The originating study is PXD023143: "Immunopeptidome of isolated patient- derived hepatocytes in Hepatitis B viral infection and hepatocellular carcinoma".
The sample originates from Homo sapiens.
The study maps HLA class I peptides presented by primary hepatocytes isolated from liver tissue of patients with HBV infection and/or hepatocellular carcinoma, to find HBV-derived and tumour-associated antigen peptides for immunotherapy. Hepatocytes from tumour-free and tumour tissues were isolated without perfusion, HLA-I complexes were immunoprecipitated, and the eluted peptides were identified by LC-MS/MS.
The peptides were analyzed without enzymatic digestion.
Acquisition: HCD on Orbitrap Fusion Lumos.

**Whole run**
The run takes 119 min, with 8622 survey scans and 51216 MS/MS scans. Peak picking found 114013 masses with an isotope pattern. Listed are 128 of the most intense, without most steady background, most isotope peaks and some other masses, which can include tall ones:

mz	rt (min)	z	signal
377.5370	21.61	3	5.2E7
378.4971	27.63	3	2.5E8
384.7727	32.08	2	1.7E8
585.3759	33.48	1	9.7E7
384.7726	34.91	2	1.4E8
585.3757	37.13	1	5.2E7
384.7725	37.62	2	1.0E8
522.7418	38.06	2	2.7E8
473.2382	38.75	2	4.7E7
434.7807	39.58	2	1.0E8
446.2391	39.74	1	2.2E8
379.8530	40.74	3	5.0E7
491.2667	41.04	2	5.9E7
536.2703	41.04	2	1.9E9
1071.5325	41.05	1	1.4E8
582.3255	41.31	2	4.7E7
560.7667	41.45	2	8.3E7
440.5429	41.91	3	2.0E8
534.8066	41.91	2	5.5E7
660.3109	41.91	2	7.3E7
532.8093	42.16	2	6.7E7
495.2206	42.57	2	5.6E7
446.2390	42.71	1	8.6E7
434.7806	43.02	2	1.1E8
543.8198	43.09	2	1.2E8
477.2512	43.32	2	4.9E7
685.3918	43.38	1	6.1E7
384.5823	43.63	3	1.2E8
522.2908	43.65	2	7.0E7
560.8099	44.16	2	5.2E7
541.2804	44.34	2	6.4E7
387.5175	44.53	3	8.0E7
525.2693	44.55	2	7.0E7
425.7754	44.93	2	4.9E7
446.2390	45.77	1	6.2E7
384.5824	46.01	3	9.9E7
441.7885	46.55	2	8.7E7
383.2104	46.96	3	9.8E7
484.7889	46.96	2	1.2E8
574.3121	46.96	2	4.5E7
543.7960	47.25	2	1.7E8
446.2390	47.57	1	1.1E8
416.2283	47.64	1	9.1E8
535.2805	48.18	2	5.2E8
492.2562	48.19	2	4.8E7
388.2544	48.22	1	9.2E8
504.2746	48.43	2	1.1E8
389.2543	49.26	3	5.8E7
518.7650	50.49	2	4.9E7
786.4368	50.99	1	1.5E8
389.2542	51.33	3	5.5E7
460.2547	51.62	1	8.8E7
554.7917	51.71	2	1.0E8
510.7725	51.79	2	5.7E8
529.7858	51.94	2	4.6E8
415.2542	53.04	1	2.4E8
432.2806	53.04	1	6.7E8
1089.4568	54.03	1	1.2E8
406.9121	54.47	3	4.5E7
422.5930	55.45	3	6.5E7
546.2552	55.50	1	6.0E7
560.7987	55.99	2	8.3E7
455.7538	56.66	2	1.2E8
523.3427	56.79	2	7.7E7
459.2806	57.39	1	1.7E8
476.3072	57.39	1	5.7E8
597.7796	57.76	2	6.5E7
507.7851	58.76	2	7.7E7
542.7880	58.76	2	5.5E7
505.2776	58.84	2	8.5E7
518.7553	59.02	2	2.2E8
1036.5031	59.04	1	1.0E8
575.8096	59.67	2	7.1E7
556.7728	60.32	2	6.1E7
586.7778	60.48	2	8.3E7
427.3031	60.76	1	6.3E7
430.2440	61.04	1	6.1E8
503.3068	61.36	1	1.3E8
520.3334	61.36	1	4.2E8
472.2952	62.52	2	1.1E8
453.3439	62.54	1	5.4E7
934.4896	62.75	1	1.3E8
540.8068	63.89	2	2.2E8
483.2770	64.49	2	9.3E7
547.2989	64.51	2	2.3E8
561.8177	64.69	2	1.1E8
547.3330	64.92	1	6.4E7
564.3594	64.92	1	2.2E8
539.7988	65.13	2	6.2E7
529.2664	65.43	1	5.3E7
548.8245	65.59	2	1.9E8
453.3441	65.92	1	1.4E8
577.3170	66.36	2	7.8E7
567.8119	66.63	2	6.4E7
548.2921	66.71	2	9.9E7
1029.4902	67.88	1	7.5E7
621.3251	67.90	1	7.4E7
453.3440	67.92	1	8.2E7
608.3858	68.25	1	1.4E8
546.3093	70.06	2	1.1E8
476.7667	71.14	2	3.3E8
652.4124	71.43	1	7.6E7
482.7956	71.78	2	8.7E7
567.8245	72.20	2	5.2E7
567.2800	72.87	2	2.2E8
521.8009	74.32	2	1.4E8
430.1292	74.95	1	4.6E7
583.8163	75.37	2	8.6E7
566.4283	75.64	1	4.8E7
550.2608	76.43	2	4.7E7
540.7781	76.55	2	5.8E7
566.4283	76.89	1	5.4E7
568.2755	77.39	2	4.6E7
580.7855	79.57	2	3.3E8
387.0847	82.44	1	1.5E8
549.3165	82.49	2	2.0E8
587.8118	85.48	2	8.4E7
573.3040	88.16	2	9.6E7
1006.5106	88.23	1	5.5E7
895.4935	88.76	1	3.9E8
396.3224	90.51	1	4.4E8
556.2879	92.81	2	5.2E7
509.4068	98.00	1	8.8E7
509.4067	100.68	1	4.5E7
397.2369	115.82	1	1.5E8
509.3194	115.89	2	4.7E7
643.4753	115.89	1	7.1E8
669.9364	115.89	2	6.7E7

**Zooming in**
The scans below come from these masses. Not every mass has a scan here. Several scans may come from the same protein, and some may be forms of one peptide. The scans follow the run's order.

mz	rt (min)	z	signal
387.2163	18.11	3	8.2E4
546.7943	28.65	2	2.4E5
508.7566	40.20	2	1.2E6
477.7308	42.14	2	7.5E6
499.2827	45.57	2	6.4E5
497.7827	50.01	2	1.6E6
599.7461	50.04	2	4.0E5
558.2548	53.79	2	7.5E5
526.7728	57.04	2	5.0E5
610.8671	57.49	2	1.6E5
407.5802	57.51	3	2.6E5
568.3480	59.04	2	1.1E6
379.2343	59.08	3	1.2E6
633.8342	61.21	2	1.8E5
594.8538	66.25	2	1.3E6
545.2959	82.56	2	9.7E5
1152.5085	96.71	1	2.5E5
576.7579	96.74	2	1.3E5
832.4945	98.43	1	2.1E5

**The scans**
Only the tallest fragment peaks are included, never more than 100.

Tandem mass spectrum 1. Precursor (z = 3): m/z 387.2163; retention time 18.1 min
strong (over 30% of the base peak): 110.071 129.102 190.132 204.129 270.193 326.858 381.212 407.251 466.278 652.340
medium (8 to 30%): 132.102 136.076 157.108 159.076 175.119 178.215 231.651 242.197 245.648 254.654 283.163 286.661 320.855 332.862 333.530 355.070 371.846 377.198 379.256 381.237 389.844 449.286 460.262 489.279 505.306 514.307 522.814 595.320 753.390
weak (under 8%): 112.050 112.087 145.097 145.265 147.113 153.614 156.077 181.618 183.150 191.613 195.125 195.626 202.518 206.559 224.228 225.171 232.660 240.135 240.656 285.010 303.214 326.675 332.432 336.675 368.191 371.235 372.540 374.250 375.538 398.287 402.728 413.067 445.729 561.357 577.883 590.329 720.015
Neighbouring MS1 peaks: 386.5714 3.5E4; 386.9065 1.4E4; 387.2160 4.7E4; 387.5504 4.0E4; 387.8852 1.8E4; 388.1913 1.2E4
Matched peaks:
- 466.278: y3
- 595.320: y4
- 652.340: y5
- 326.675: y5(2+)
- 753.390: y6
- 377.198: y6(2+)
- 445.729: y7(2+)
- 270.193: b2
- 407.251: b3
- 204.129: b3(2+)
- 254.654: b4(2+)
- 283.163: b5(2+)
- 368.191: y6-H2O(2+)
- 195.125: b3-H2O(2+)
- 245.648: b4-H2O(2+)
- 402.728: b7-H2O(2+)
- 242.197: a2
- 379.256: a3
- 381.212: precursor-H2O(3+)
- 159.076: int. TG
- 110.071: immonium H
- 112.087: immonium R-NH3
- 136.076: immonium Y
ID: RIHTGEKRY
Certainty: good
Next best: RLHTGEKRY - speculative
Protein: Zinc finger and BTB domain-containing protein 38 (ZBTB38, Q8NAP3) (or a close relative)

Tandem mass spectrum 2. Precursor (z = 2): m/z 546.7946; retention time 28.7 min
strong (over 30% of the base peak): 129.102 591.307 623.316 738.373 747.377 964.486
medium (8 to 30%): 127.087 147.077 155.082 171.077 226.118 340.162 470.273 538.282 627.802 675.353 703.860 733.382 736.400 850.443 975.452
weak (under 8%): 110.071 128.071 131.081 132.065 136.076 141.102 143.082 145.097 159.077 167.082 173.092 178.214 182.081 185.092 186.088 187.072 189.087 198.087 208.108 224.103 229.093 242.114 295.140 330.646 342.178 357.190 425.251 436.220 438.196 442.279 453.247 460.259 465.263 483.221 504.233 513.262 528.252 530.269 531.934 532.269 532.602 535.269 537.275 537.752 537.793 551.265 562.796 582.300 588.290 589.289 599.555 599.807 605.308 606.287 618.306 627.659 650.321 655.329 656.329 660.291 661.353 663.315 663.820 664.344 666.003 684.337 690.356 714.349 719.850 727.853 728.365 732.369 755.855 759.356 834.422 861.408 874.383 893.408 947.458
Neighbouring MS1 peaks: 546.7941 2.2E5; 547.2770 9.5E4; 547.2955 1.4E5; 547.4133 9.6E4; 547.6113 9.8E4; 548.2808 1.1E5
Matched peaks:
- 182.081: y1
- 623.316: y5
- 736.400: y6
- 850.443: y7
- 964.486: y8
- 357.190: b3
- 470.273: b4
- 605.308: y5-H2O
- 606.287: y5-NH3
- 947.458: y8-NH3
- 226.118: b2-NH3
- 340.162: b3-NH3
- 453.247: b4-NH3
- 442.279: a4
- 537.793: precursor-H2O(2+)
- 538.282: precursor-NH3(2+)
- 342.178: int. NNI
- 136.076: immonium Y
ID: KNNIPTRSY
Certainty: firm
Protein: Membrane-spanning 4-domains subfamily A member 6A (MS4A6A, Q9H2W1)

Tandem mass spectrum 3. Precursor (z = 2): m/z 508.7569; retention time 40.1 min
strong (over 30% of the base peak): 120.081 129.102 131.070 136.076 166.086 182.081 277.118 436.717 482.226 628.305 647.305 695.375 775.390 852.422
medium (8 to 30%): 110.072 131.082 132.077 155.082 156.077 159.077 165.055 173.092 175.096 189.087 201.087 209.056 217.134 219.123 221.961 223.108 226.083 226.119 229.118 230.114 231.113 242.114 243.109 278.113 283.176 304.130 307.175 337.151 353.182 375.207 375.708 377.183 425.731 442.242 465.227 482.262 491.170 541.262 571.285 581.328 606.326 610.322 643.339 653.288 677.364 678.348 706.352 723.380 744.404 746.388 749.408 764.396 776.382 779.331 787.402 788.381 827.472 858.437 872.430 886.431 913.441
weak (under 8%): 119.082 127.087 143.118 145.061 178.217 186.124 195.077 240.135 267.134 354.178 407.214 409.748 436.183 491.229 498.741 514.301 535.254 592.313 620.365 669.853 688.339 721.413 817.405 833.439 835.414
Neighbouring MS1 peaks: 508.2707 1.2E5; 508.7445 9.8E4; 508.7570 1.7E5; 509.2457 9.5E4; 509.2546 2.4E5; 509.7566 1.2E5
Matched peaks:
- 182.081: y1
- 482.262: y4
- 581.328: y5
- 695.375: y6
- 858.437: y7
- 159.077: b2
- 436.183: b4
- 535.254: b5
- 764.396: b7
- 677.364: y6-H2O
- 678.348: y6-NH3
- 304.130: b3-H2O
- 746.388: b7-H2O
- 131.082: a2
- 136.076: immonium Y
ID: ASYNVKTAY
Certainty: firm
Protein: AT-rich interactive domain-containing protein 4A (ARID4A, P29374)

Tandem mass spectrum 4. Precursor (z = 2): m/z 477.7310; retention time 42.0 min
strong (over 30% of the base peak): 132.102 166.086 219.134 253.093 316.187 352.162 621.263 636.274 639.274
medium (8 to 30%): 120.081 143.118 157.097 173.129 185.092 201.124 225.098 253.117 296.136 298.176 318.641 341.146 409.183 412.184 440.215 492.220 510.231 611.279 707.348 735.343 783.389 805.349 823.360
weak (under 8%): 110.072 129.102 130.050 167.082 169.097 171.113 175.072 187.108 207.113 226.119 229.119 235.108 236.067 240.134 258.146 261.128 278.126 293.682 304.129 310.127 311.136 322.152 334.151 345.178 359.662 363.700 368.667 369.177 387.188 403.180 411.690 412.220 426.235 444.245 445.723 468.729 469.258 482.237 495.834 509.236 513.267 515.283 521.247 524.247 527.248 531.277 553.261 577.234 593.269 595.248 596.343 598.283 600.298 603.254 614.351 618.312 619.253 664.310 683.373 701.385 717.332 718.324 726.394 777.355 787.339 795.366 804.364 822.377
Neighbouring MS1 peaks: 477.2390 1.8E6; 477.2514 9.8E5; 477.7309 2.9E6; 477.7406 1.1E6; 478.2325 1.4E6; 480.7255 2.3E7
Matched peaks:
- 132.102: y1
- 219.134: y2
- 316.187: y3
- 253.093: b2
- 352.162: b3
- 409.183: b4
- 510.231: b5
- 639.274: b6
- 368.667: b7(2+)
- 823.360: b8
- 412.184: b8(2+)
- 201.124: y2-H2O
- 298.176: y3-H2O
- 334.151: b3-H2O
- 492.220: b5-H2O
- 621.263: b6-H2O
- 311.136: b6-H2O(2+)
- 359.662: b7-H2O(2+)
- 805.349: b8-H2O
- 403.180: b8-H2O(2+)
- 225.098: a2
- 482.237: a5
- 611.279: a6
- 795.366: a8
- 468.729: precursor-H2O(2+)
- 129.102: int. VG-CO
- 157.097: int. VG
- 167.082: int. PS-H2O
- 185.092: int. PS
- 240.134: int. VGT-H2O
- 258.146: int. VGT
- 387.188: int. VGTE
- 110.072: immonium H
ID: DHVGTEPSI
Certainty: firm
Protein: Dolichyl-diphosphooligosaccharide--protein glycosyltransferase subunit 2 (RPN2, P04844)
Likely co-fragmented peptide: AVKESVSSF, 2+, precursor 477.25. Ions: y1 166.086, b2 171.113, y2 253.117, b5 515.283, b6 614.351, b7 701.385, y7 783.389

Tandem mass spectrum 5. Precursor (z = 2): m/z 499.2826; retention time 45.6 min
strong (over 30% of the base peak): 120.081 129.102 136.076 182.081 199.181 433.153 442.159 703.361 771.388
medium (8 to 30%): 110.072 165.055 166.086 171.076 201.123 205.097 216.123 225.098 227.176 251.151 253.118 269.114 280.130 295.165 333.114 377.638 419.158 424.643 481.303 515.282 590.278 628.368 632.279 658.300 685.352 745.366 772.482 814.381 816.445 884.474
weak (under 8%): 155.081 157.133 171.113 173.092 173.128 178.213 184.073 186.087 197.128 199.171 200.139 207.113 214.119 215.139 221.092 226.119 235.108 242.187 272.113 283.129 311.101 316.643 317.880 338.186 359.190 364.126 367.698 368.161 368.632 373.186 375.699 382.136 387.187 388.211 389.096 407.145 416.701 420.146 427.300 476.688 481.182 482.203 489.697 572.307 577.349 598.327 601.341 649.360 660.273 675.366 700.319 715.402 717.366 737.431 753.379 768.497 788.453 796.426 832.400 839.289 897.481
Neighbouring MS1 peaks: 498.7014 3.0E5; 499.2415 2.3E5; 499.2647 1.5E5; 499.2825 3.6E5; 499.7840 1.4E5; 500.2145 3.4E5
Matched peaks:
- 182.081: y1
- 269.114: y2
- 658.300: y6
- 771.388: y7
- 884.474: y8
- 227.176: b2
- 753.379: y7-H2O
- 199.181: a2
- 136.076: immonium Y
ID: ILLKSSSSY
Certainty: firm
Protein: WD repeat and FYVE domain-containing protein 3 (WDFY3, Q8IZQ1)

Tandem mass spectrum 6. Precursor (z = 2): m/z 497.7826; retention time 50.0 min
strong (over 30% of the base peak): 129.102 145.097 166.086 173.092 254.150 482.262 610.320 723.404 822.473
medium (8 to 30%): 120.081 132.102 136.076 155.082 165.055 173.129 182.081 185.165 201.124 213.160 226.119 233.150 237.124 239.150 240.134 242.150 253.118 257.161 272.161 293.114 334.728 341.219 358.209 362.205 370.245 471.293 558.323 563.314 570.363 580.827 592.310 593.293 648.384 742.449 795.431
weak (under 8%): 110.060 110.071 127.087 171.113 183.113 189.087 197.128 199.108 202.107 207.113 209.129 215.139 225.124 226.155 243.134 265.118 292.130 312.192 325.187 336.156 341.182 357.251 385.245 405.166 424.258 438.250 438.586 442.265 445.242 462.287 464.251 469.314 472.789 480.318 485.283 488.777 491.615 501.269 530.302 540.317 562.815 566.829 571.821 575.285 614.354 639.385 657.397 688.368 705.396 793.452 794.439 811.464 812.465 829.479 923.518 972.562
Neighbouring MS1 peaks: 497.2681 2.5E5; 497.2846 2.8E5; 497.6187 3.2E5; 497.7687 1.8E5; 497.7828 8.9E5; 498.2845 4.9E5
Matched peaks:
- 166.086: y1
- 253.118: y2
- 482.262: y4
- 610.320: y5
- 723.404: y6
- 362.205: y6(2+)
- 822.473: y7
- 923.518: y8
- 173.092: b2
- 272.161: b3
- 385.245: b4
- 742.449: b7
- 829.479: b8
- 336.156: y3-H2O
- 464.251: y4-H2O
- 592.310: y5-H2O
- 593.293: y5-NH3
- 705.396: y6-H2O
- 155.082: b2-H2O
- 254.150: b3-H2O
- 811.464: b8-H2O
- 145.097: a2
- 357.251: a4
- 488.777: precursor-H2O(2+)
- 173.129: int. TV-CO
- 183.113: int. TV-H2O
- 185.165: int. VL-CO
- 189.087: int. TS
- 201.124: int. TV
- 213.160: int. VL
- 242.150: int. LQ
- 257.161: int. QK
- 341.219: int. VLQ
- 358.209: int. QKT
- 370.245: int. LQK
- 442.265: int. TVLQ
- 445.242: int. QKTS
- 469.314: int. VLQK
- 471.293: int. LQKT
- 120.081: immonium F
ID: ATVLQKTSF
Certainty: firm
Protein: Dolichyl-diphosphooligosaccharide--protein glycosyltransferase subunit 2 (RPN2, P04844)

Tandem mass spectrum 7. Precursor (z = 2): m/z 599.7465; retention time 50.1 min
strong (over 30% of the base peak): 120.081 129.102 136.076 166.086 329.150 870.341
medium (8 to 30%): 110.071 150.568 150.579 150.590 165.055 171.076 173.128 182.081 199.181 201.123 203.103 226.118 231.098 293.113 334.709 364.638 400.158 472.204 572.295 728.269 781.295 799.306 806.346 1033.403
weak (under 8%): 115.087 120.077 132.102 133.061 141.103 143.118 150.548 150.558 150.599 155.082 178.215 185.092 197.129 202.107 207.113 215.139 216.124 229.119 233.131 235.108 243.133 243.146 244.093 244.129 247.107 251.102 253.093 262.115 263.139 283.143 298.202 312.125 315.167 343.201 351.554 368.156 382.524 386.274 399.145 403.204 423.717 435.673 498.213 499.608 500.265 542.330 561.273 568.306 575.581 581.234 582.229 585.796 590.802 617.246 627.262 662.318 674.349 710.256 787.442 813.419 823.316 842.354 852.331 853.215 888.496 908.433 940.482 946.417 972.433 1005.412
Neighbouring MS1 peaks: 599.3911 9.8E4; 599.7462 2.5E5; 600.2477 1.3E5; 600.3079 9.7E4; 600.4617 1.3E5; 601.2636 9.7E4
Matched peaks:
- 166.086: y1
- 329.150: y2
- 581.234: b5
- 728.269: b6
- 364.638: b6(2+)
- 799.306: b7
- 400.158: b7(2+)
- 870.341: b8
- 435.673: b8(2+)
- 1033.403: b9
- 710.256: b6-H2O
- 781.295: b7-H2O
- 806.346: b8-CH4SO
- 852.331: b8-H2O
- 842.354: a8
- 1005.412: a9
- 110.071: immonium H
- 120.081: immonium F
- 136.076: immonium Y
ID: EHDQAM(+15.99)AAYF
Certainty: firm
Protein: Cell division cycle protein 16 homolog (CDC16, Q13042)

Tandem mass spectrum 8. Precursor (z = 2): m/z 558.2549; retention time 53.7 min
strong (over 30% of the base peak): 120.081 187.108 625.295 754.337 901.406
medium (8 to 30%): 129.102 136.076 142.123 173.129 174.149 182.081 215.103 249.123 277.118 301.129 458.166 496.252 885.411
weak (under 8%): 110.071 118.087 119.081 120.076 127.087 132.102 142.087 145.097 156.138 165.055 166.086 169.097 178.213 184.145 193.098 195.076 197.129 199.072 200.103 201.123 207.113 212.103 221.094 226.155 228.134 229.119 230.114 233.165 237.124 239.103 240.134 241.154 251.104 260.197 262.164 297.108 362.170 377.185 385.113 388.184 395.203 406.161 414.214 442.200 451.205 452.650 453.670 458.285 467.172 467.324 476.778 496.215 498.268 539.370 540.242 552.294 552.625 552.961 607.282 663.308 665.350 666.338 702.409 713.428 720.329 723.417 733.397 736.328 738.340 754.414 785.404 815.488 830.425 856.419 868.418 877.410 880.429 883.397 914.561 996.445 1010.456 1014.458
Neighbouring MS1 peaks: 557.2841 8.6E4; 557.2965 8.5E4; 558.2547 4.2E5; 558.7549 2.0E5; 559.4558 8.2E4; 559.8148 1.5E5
Matched peaks:
- 182.081: y1
- 239.103: y2
- 395.203: y3
- 496.252: y4
- 625.295: y5
- 754.337: y6
- 901.406: y7
- 451.205: y7(2+)
- 215.103: b2
- 362.170: b3
- 877.410: b7
- 221.094: y2-H2O
- 607.282: y5-H2O
- 736.328: y6-H2O
- 883.397: y7-H2O
- 442.200: y7-H2O(2+)
- 187.108: a2
- 249.123: int. FE-CO
- 277.118: int. FE
- 406.161: int. FEE
- 120.081: immonium F
- 136.076: immonium Y
ID: DVFEETRGY
Certainty: firm
Protein: Homogentisate 1,2-dioxygenase (HGD, Q93099)

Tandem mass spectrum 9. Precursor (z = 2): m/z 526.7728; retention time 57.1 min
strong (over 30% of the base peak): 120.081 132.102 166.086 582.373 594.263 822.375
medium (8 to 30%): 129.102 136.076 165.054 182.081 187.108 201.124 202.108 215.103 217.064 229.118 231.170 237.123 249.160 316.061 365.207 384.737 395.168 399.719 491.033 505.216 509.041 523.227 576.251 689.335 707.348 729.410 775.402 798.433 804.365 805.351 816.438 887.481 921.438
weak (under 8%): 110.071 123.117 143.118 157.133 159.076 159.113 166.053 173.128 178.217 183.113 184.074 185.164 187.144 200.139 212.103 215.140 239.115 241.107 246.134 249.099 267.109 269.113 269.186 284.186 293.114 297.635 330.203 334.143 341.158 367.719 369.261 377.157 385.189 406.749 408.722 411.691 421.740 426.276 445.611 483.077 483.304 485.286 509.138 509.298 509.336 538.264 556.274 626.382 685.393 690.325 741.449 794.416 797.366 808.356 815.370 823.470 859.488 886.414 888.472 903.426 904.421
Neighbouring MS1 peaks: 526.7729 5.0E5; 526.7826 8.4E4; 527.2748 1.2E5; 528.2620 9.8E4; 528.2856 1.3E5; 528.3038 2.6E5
Matched peaks:
- 132.102: y1
- 231.170: y2
- 267.109: b2
- 395.168: b3
- 523.227: b4
- 594.263: b5
- 297.635: b5(2+)
- 707.348: b6
- 822.375: b7
- 411.691: b7(2+)
- 921.438: b8
- 249.099: b2-H2O
- 377.157: b3-H2O
- 505.216: b4-H2O
- 576.251: b5-H2O
- 689.335: b6-H2O
- 690.325: b6-NH3
- 804.365: b7-H2O
- 805.351: b7-NH3
- 903.426: b8-H2O
- 904.421: b8-NH3
- 239.115: a2
- 110.071: immonium H
ID: EHQQALDVL
Certainty: firm
Protein: Cell division cycle protein 16 homolog (CDC16, Q13042)
Likely co-fragmented peptide: RVLGGVM(+15.99)SAF, 2+, precursor 526.78. Ions: y1 166.086, y2 237.123, b3 369.261, b5 483.304, b6 582.373, b7 729.410, b8 816.438, b9 887.481

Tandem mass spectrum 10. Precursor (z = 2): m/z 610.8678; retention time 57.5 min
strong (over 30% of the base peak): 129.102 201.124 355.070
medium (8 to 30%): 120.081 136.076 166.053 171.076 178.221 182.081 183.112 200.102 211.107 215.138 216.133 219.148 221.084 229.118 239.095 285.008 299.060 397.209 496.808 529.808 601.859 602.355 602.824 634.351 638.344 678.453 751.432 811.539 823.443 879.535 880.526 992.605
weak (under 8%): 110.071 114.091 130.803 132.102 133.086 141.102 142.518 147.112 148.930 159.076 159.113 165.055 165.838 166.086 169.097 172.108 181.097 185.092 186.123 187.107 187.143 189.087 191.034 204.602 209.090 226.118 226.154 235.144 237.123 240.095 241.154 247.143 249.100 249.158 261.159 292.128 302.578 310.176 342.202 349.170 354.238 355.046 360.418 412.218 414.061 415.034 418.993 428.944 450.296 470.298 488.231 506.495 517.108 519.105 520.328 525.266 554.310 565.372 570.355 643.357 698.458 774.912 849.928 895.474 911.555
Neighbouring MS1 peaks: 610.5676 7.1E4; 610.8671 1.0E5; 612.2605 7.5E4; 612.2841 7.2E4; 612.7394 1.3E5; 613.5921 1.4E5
Matched peaks:
- 182.081: y1
- 310.176: y2
- 397.209: y3
- 525.266: y4
- 638.344: y5
- 751.432: y6
- 879.535: y7
- 992.605: y8
- 496.808: y8(2+)
- 229.118: b2
- 342.202: b3
- 470.298: b4
- 911.555: b8
- 520.328: b9(2+)
- 211.107: b2-H2O
- 565.372: b5-H2O
- 678.453: b6-H2O
- 201.124: a2
- 601.859: precursor-H2O(2+)
- 602.355: precursor-NH3(2+)
- 136.076: immonium Y
ID: EVIKLLQSKY
Certainty: firm
Protein: N-acylneuraminate-9-phosphatase (NANP, Q8TBE9)

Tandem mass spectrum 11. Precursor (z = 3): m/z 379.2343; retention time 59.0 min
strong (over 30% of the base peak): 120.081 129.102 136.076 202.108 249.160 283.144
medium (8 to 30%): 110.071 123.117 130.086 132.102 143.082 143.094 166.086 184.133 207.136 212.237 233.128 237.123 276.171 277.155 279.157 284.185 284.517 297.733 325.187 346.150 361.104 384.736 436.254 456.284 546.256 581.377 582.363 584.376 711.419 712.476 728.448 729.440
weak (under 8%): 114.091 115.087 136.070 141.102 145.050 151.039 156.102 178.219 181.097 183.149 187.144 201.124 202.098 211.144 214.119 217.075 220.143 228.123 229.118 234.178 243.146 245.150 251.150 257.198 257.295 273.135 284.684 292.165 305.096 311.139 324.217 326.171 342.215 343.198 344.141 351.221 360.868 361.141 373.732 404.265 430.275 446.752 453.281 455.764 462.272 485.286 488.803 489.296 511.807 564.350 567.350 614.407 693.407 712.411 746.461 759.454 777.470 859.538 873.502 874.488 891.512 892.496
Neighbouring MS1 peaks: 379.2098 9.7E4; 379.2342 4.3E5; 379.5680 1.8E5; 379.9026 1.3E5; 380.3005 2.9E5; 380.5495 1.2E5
Matched peaks:
- 132.102: y1
- 456.284: y4
- 584.376: y5
- 712.476: y6
- 859.538: y7
- 430.275: y7(2+)
- 511.807: y8(2+)
- 277.155: b2
- 777.470: b6
- 114.091: y1-H2O
- 229.118: y2-NH3
- 567.350: y5-NH3
- 759.454: b6-H2O
- 249.160: a2
- 325.187: int. PLN
- 404.265: int. FKK
- 453.281: int. KPLN
- 120.081: immonium F
- 136.076: immonium Y
ID: IYFKKPLNI
Certainty: firm
Protein: V-type proton ATPase 116 kDa subunit a 1 (ATP6V0A1, Q93050)

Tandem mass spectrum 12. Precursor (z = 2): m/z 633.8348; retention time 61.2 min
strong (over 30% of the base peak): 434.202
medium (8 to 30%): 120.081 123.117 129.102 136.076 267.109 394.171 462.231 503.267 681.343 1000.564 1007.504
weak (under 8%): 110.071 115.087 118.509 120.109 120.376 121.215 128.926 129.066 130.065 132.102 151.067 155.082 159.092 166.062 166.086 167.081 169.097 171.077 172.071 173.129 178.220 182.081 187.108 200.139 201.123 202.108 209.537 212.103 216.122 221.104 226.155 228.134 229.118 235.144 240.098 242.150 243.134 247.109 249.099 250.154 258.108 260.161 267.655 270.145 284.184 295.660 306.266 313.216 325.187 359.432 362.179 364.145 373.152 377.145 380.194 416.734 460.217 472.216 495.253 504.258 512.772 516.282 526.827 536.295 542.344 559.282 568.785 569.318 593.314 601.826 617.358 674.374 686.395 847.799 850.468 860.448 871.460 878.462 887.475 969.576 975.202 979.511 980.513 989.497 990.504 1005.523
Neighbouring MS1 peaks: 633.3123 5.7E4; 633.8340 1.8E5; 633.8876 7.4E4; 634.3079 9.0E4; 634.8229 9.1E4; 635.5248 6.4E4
Matched peaks:
- 132.102: y1
- 260.161: y2
- 887.475: y7
- 1000.564: y8
- 569.318: y9(2+)
- 267.109: b2
- 380.194: b3
- 536.295: b4
- 878.462: b7
- 1007.504: b8
- 504.258: b8(2+)
- 242.150: y2-H2O
- 243.134: y2-NH3
- 249.099: b2-H2O
- 362.179: b3-H2O
- 617.358: b5-H2O
- 674.374: b6-H2O
- 860.448: b7-H2O
- 989.497: b8-H2O
- 495.253: b8-H2O(2+)
- 559.282: b9-H2O(2+)
- 850.468: a7
- 979.511: a8
- 373.152: int. GWE
- 110.071: immonium H
- 159.092: immonium W
- 980.513: a8 isotope
- 990.504: b8-H2O isotope
ID: EHIRVGWEQL
Certainty: firm
Protein: Alpha-actinin-1 (ACTN1, P12814) (or a close relative)

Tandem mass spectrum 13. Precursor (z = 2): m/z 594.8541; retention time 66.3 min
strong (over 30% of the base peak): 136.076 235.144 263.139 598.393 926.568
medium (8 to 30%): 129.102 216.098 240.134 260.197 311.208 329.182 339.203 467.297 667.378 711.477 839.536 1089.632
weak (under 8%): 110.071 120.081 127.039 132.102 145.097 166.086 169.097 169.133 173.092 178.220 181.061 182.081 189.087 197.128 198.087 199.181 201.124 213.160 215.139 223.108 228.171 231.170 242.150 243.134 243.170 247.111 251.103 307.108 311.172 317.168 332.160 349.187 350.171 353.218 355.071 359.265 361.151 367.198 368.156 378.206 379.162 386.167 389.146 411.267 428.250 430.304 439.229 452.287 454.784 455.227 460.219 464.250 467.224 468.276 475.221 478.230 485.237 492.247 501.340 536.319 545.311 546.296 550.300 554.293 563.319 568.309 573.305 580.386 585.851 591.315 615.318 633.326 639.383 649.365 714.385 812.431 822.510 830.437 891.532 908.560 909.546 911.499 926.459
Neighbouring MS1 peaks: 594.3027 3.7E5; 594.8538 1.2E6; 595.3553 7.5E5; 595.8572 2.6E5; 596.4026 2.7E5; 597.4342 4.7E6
Matched peaks:
- 132.102: y1
- 260.197: y2
- 359.265: y3
- 430.304: y4
- 501.340: y5
- 598.393: y6
- 711.477: y7
- 839.536: y8
- 926.568: y9
- 1089.632: y10
- 263.139: b2
- 350.171: b3
- 478.230: b4
- 591.315: b5
- 830.437: b8
- 243.170: y2-NH3
- 822.510: y8-NH3
- 908.560: y9-H2O
- 909.546: y9-NH3
- 454.784: y9-H2O(2+)
- 536.319: y10-H2O(2+)
- 332.160: b3-H2O
- 460.219: b4-H2O
- 573.305: b5-H2O
- 812.431: b8-H2O
- 911.499: b9-H2O
- 235.144: a2
- 563.319: a5
- 585.851: precursor-H2O(2+)
- 169.097: int. PA
- 198.087: int. SQ-H2O
- 216.098: int. SQ
- 223.108: int. YS-CO
- 228.171: int. VK
- 240.134: int. PAA
- 242.150: int. QI
- 251.103: int. YS
- 311.172: int. SQI-H2O
- 329.182: int. SQI
- 339.203: int. QIP
- 353.218: int. IPAA
- 361.151: int. YSQ-H2O
- 379.162: int. YSQ
- 467.297: int. PAAVK
- 492.247: int. YSQI
- 136.076: immonium Y
ID: VYSQIPAAVKL
Certainty: firm
Protein: E3 ubiquitin-protein ligase UBR5 (UBR5, O95071)

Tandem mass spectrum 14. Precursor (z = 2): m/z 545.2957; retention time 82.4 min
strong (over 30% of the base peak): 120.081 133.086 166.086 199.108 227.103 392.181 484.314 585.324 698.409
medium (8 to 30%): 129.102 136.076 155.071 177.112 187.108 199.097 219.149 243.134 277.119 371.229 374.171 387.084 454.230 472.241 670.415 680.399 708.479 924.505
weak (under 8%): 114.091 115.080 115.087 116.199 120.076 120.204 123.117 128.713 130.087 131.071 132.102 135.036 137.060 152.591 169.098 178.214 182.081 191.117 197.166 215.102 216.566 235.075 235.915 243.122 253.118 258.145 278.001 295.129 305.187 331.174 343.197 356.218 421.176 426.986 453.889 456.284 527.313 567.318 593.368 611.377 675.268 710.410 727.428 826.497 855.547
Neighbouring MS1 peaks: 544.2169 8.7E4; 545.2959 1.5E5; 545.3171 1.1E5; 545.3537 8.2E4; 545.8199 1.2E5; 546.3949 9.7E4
Matched peaks:
- 166.086: y1
- 295.129: y2
- 392.181: y3
- 215.102: b2
- 343.197: b3
- 472.241: b4
- 585.324: b5
- 698.409: b6
- 924.505: b8
- 277.119: y2-H2O
- 374.171: y3-H2O
- 454.230: b4-H2O
- 567.318: b5-H2O
- 680.399: b6-H2O
- 187.108: a2
- 670.415: a6
- 199.108: int. PE-CO
- 227.103: int. PE
- 243.134: int. EL
- 258.145: int. KE
- 356.218: int. ELI
- 371.229: int. KEL
- 484.314: int. KELI
- 120.081: immonium F
ID: DVKELIPEF
Certainty: firm
Protein: WD repeat and FYVE domain-containing protein 3 (WDFY3, Q8IZQ1) (or a close relative)

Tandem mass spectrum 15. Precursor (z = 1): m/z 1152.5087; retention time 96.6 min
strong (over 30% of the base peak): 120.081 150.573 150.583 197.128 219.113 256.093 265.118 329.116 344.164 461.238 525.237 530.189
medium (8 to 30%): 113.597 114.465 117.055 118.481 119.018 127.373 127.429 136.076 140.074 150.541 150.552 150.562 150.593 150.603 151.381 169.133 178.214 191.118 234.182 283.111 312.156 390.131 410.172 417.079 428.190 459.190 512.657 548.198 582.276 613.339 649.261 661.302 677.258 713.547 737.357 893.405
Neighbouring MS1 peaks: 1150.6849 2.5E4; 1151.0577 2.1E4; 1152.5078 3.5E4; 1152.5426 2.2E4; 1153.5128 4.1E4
Matched peaks:
- 329.116: y2
- 428.190: y3
- 525.237: y4
- 219.113: b2
- 265.118: y2-CH4SO
- 410.172: y3-H2O
- 461.238: y4-CH4SO
- 191.118: a2
- 312.156: int. DPV
- 344.164: int. PVM(+15.99)
- 459.190: int. DPVM(+15.99)
- 120.081: immonium F
- 136.076: immonium Y
ID: FAFFDPVM(+15.99)Y
Certainty: firm
Protein: E3 ubiquitin-protein ligase UBR5 (UBR5, O95071)

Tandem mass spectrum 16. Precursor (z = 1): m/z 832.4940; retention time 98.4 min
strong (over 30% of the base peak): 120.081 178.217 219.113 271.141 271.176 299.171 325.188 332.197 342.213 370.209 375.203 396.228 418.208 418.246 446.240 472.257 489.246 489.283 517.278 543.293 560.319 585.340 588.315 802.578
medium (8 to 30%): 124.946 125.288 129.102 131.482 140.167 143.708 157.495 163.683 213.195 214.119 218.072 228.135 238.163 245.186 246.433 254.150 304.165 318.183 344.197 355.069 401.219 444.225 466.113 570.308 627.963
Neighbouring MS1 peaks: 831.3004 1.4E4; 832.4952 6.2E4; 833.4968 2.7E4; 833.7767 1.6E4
Matched peaks:
- 245.186: y2
- 214.119: b3
- 271.141: b4
- 370.209: b5
- 517.278: b6
- 588.315: b7
- 570.308: b7-H2O
- 342.213: a5
- 489.283: a6
- 560.319: a7
- 228.135: int. AGV
- 299.171: int. AAGV
- 304.165: int. GVF
- 318.183: int. VFA
- 332.197: int. FAL
- 375.203: int. AGVF
- 120.081: immonium F
ID: AAAGVFALL
Certainty: fair
Next best: AAQVFALL - speculative
Protein: Dolichyl-diphosphooligosaccharide--protein glycosyltransferase subunit STT3B (STT3B, Q8TCJ2), if the peptide is right

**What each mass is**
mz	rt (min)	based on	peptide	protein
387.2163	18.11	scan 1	RIHTGEKRY	ZBTB38 (or a close relative)
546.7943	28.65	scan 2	KNNIPTRSY	MS4A6A
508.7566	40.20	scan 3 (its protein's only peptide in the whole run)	ASYNVKTAY	ARID4A (rests on one peptide)
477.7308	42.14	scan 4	DHVGTEPSI	RPN2
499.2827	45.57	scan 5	ILLKSSSSY	WDFY3
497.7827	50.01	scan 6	ATVLQKTSF	RPN2
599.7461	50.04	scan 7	EHDQAM(+15.99)AAYF	CDC16
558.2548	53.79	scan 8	DVFEETRGY	HGD
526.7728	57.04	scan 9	EHQQALDVL	CDC16
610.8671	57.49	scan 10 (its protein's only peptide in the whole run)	EVIKLLQSKY	NANP (rests on one peptide)
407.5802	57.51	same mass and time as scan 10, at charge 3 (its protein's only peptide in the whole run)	EVIKLLQSKY	NANP (rests on one peptide)
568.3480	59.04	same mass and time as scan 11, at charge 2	IYFKKPLNI	ATP6V0A1
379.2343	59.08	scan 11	IYFKKPLNI	ATP6V0A1
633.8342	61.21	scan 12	EHIRVGWEQL	ACTN1 (or a close relative)
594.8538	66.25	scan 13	VYSQIPAAVKL	UBR5
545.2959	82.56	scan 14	DVKELIPEF	WDFY3 (or a close relative)
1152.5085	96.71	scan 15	FAFFDPVM(+15.99)Y	UBR5
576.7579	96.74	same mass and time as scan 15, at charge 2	FAFFDPVM(+15.99)Y	UBR5
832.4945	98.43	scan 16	AAAGVFALL (uncertain)	STT3B, if the peptide is right

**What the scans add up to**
- Scans 4 and 6: 2 peptides of Dolichyl-diphosphooligosaccharide--protein glycosyltransferase subunit 2 (RPN2, P04844). These scans cover residues 220-228 and 317-325 of its 631 residues.
- Scans 5 and 14: 2 peptides of WD repeat and FYVE domain-containing protein 3 (WDFY3, Q8IZQ1). These scans cover residues 468-476 and 2842-2850 of its 3526 residues. 1 of the peptides could also come from a close relative.
- Scans 7 and 9: 2 peptides of Cell division cycle protein 16 homolog (CDC16, Q13042). These scans cover residues 85-93 and 349-358 of its 620 residues.
- Scans 13 and 15: 2 peptides of E3 ubiquitin-protein ligase UBR5 (UBR5, O95071). These scans cover residues 1809-1819 and 2568-2576 of its 2799 residues.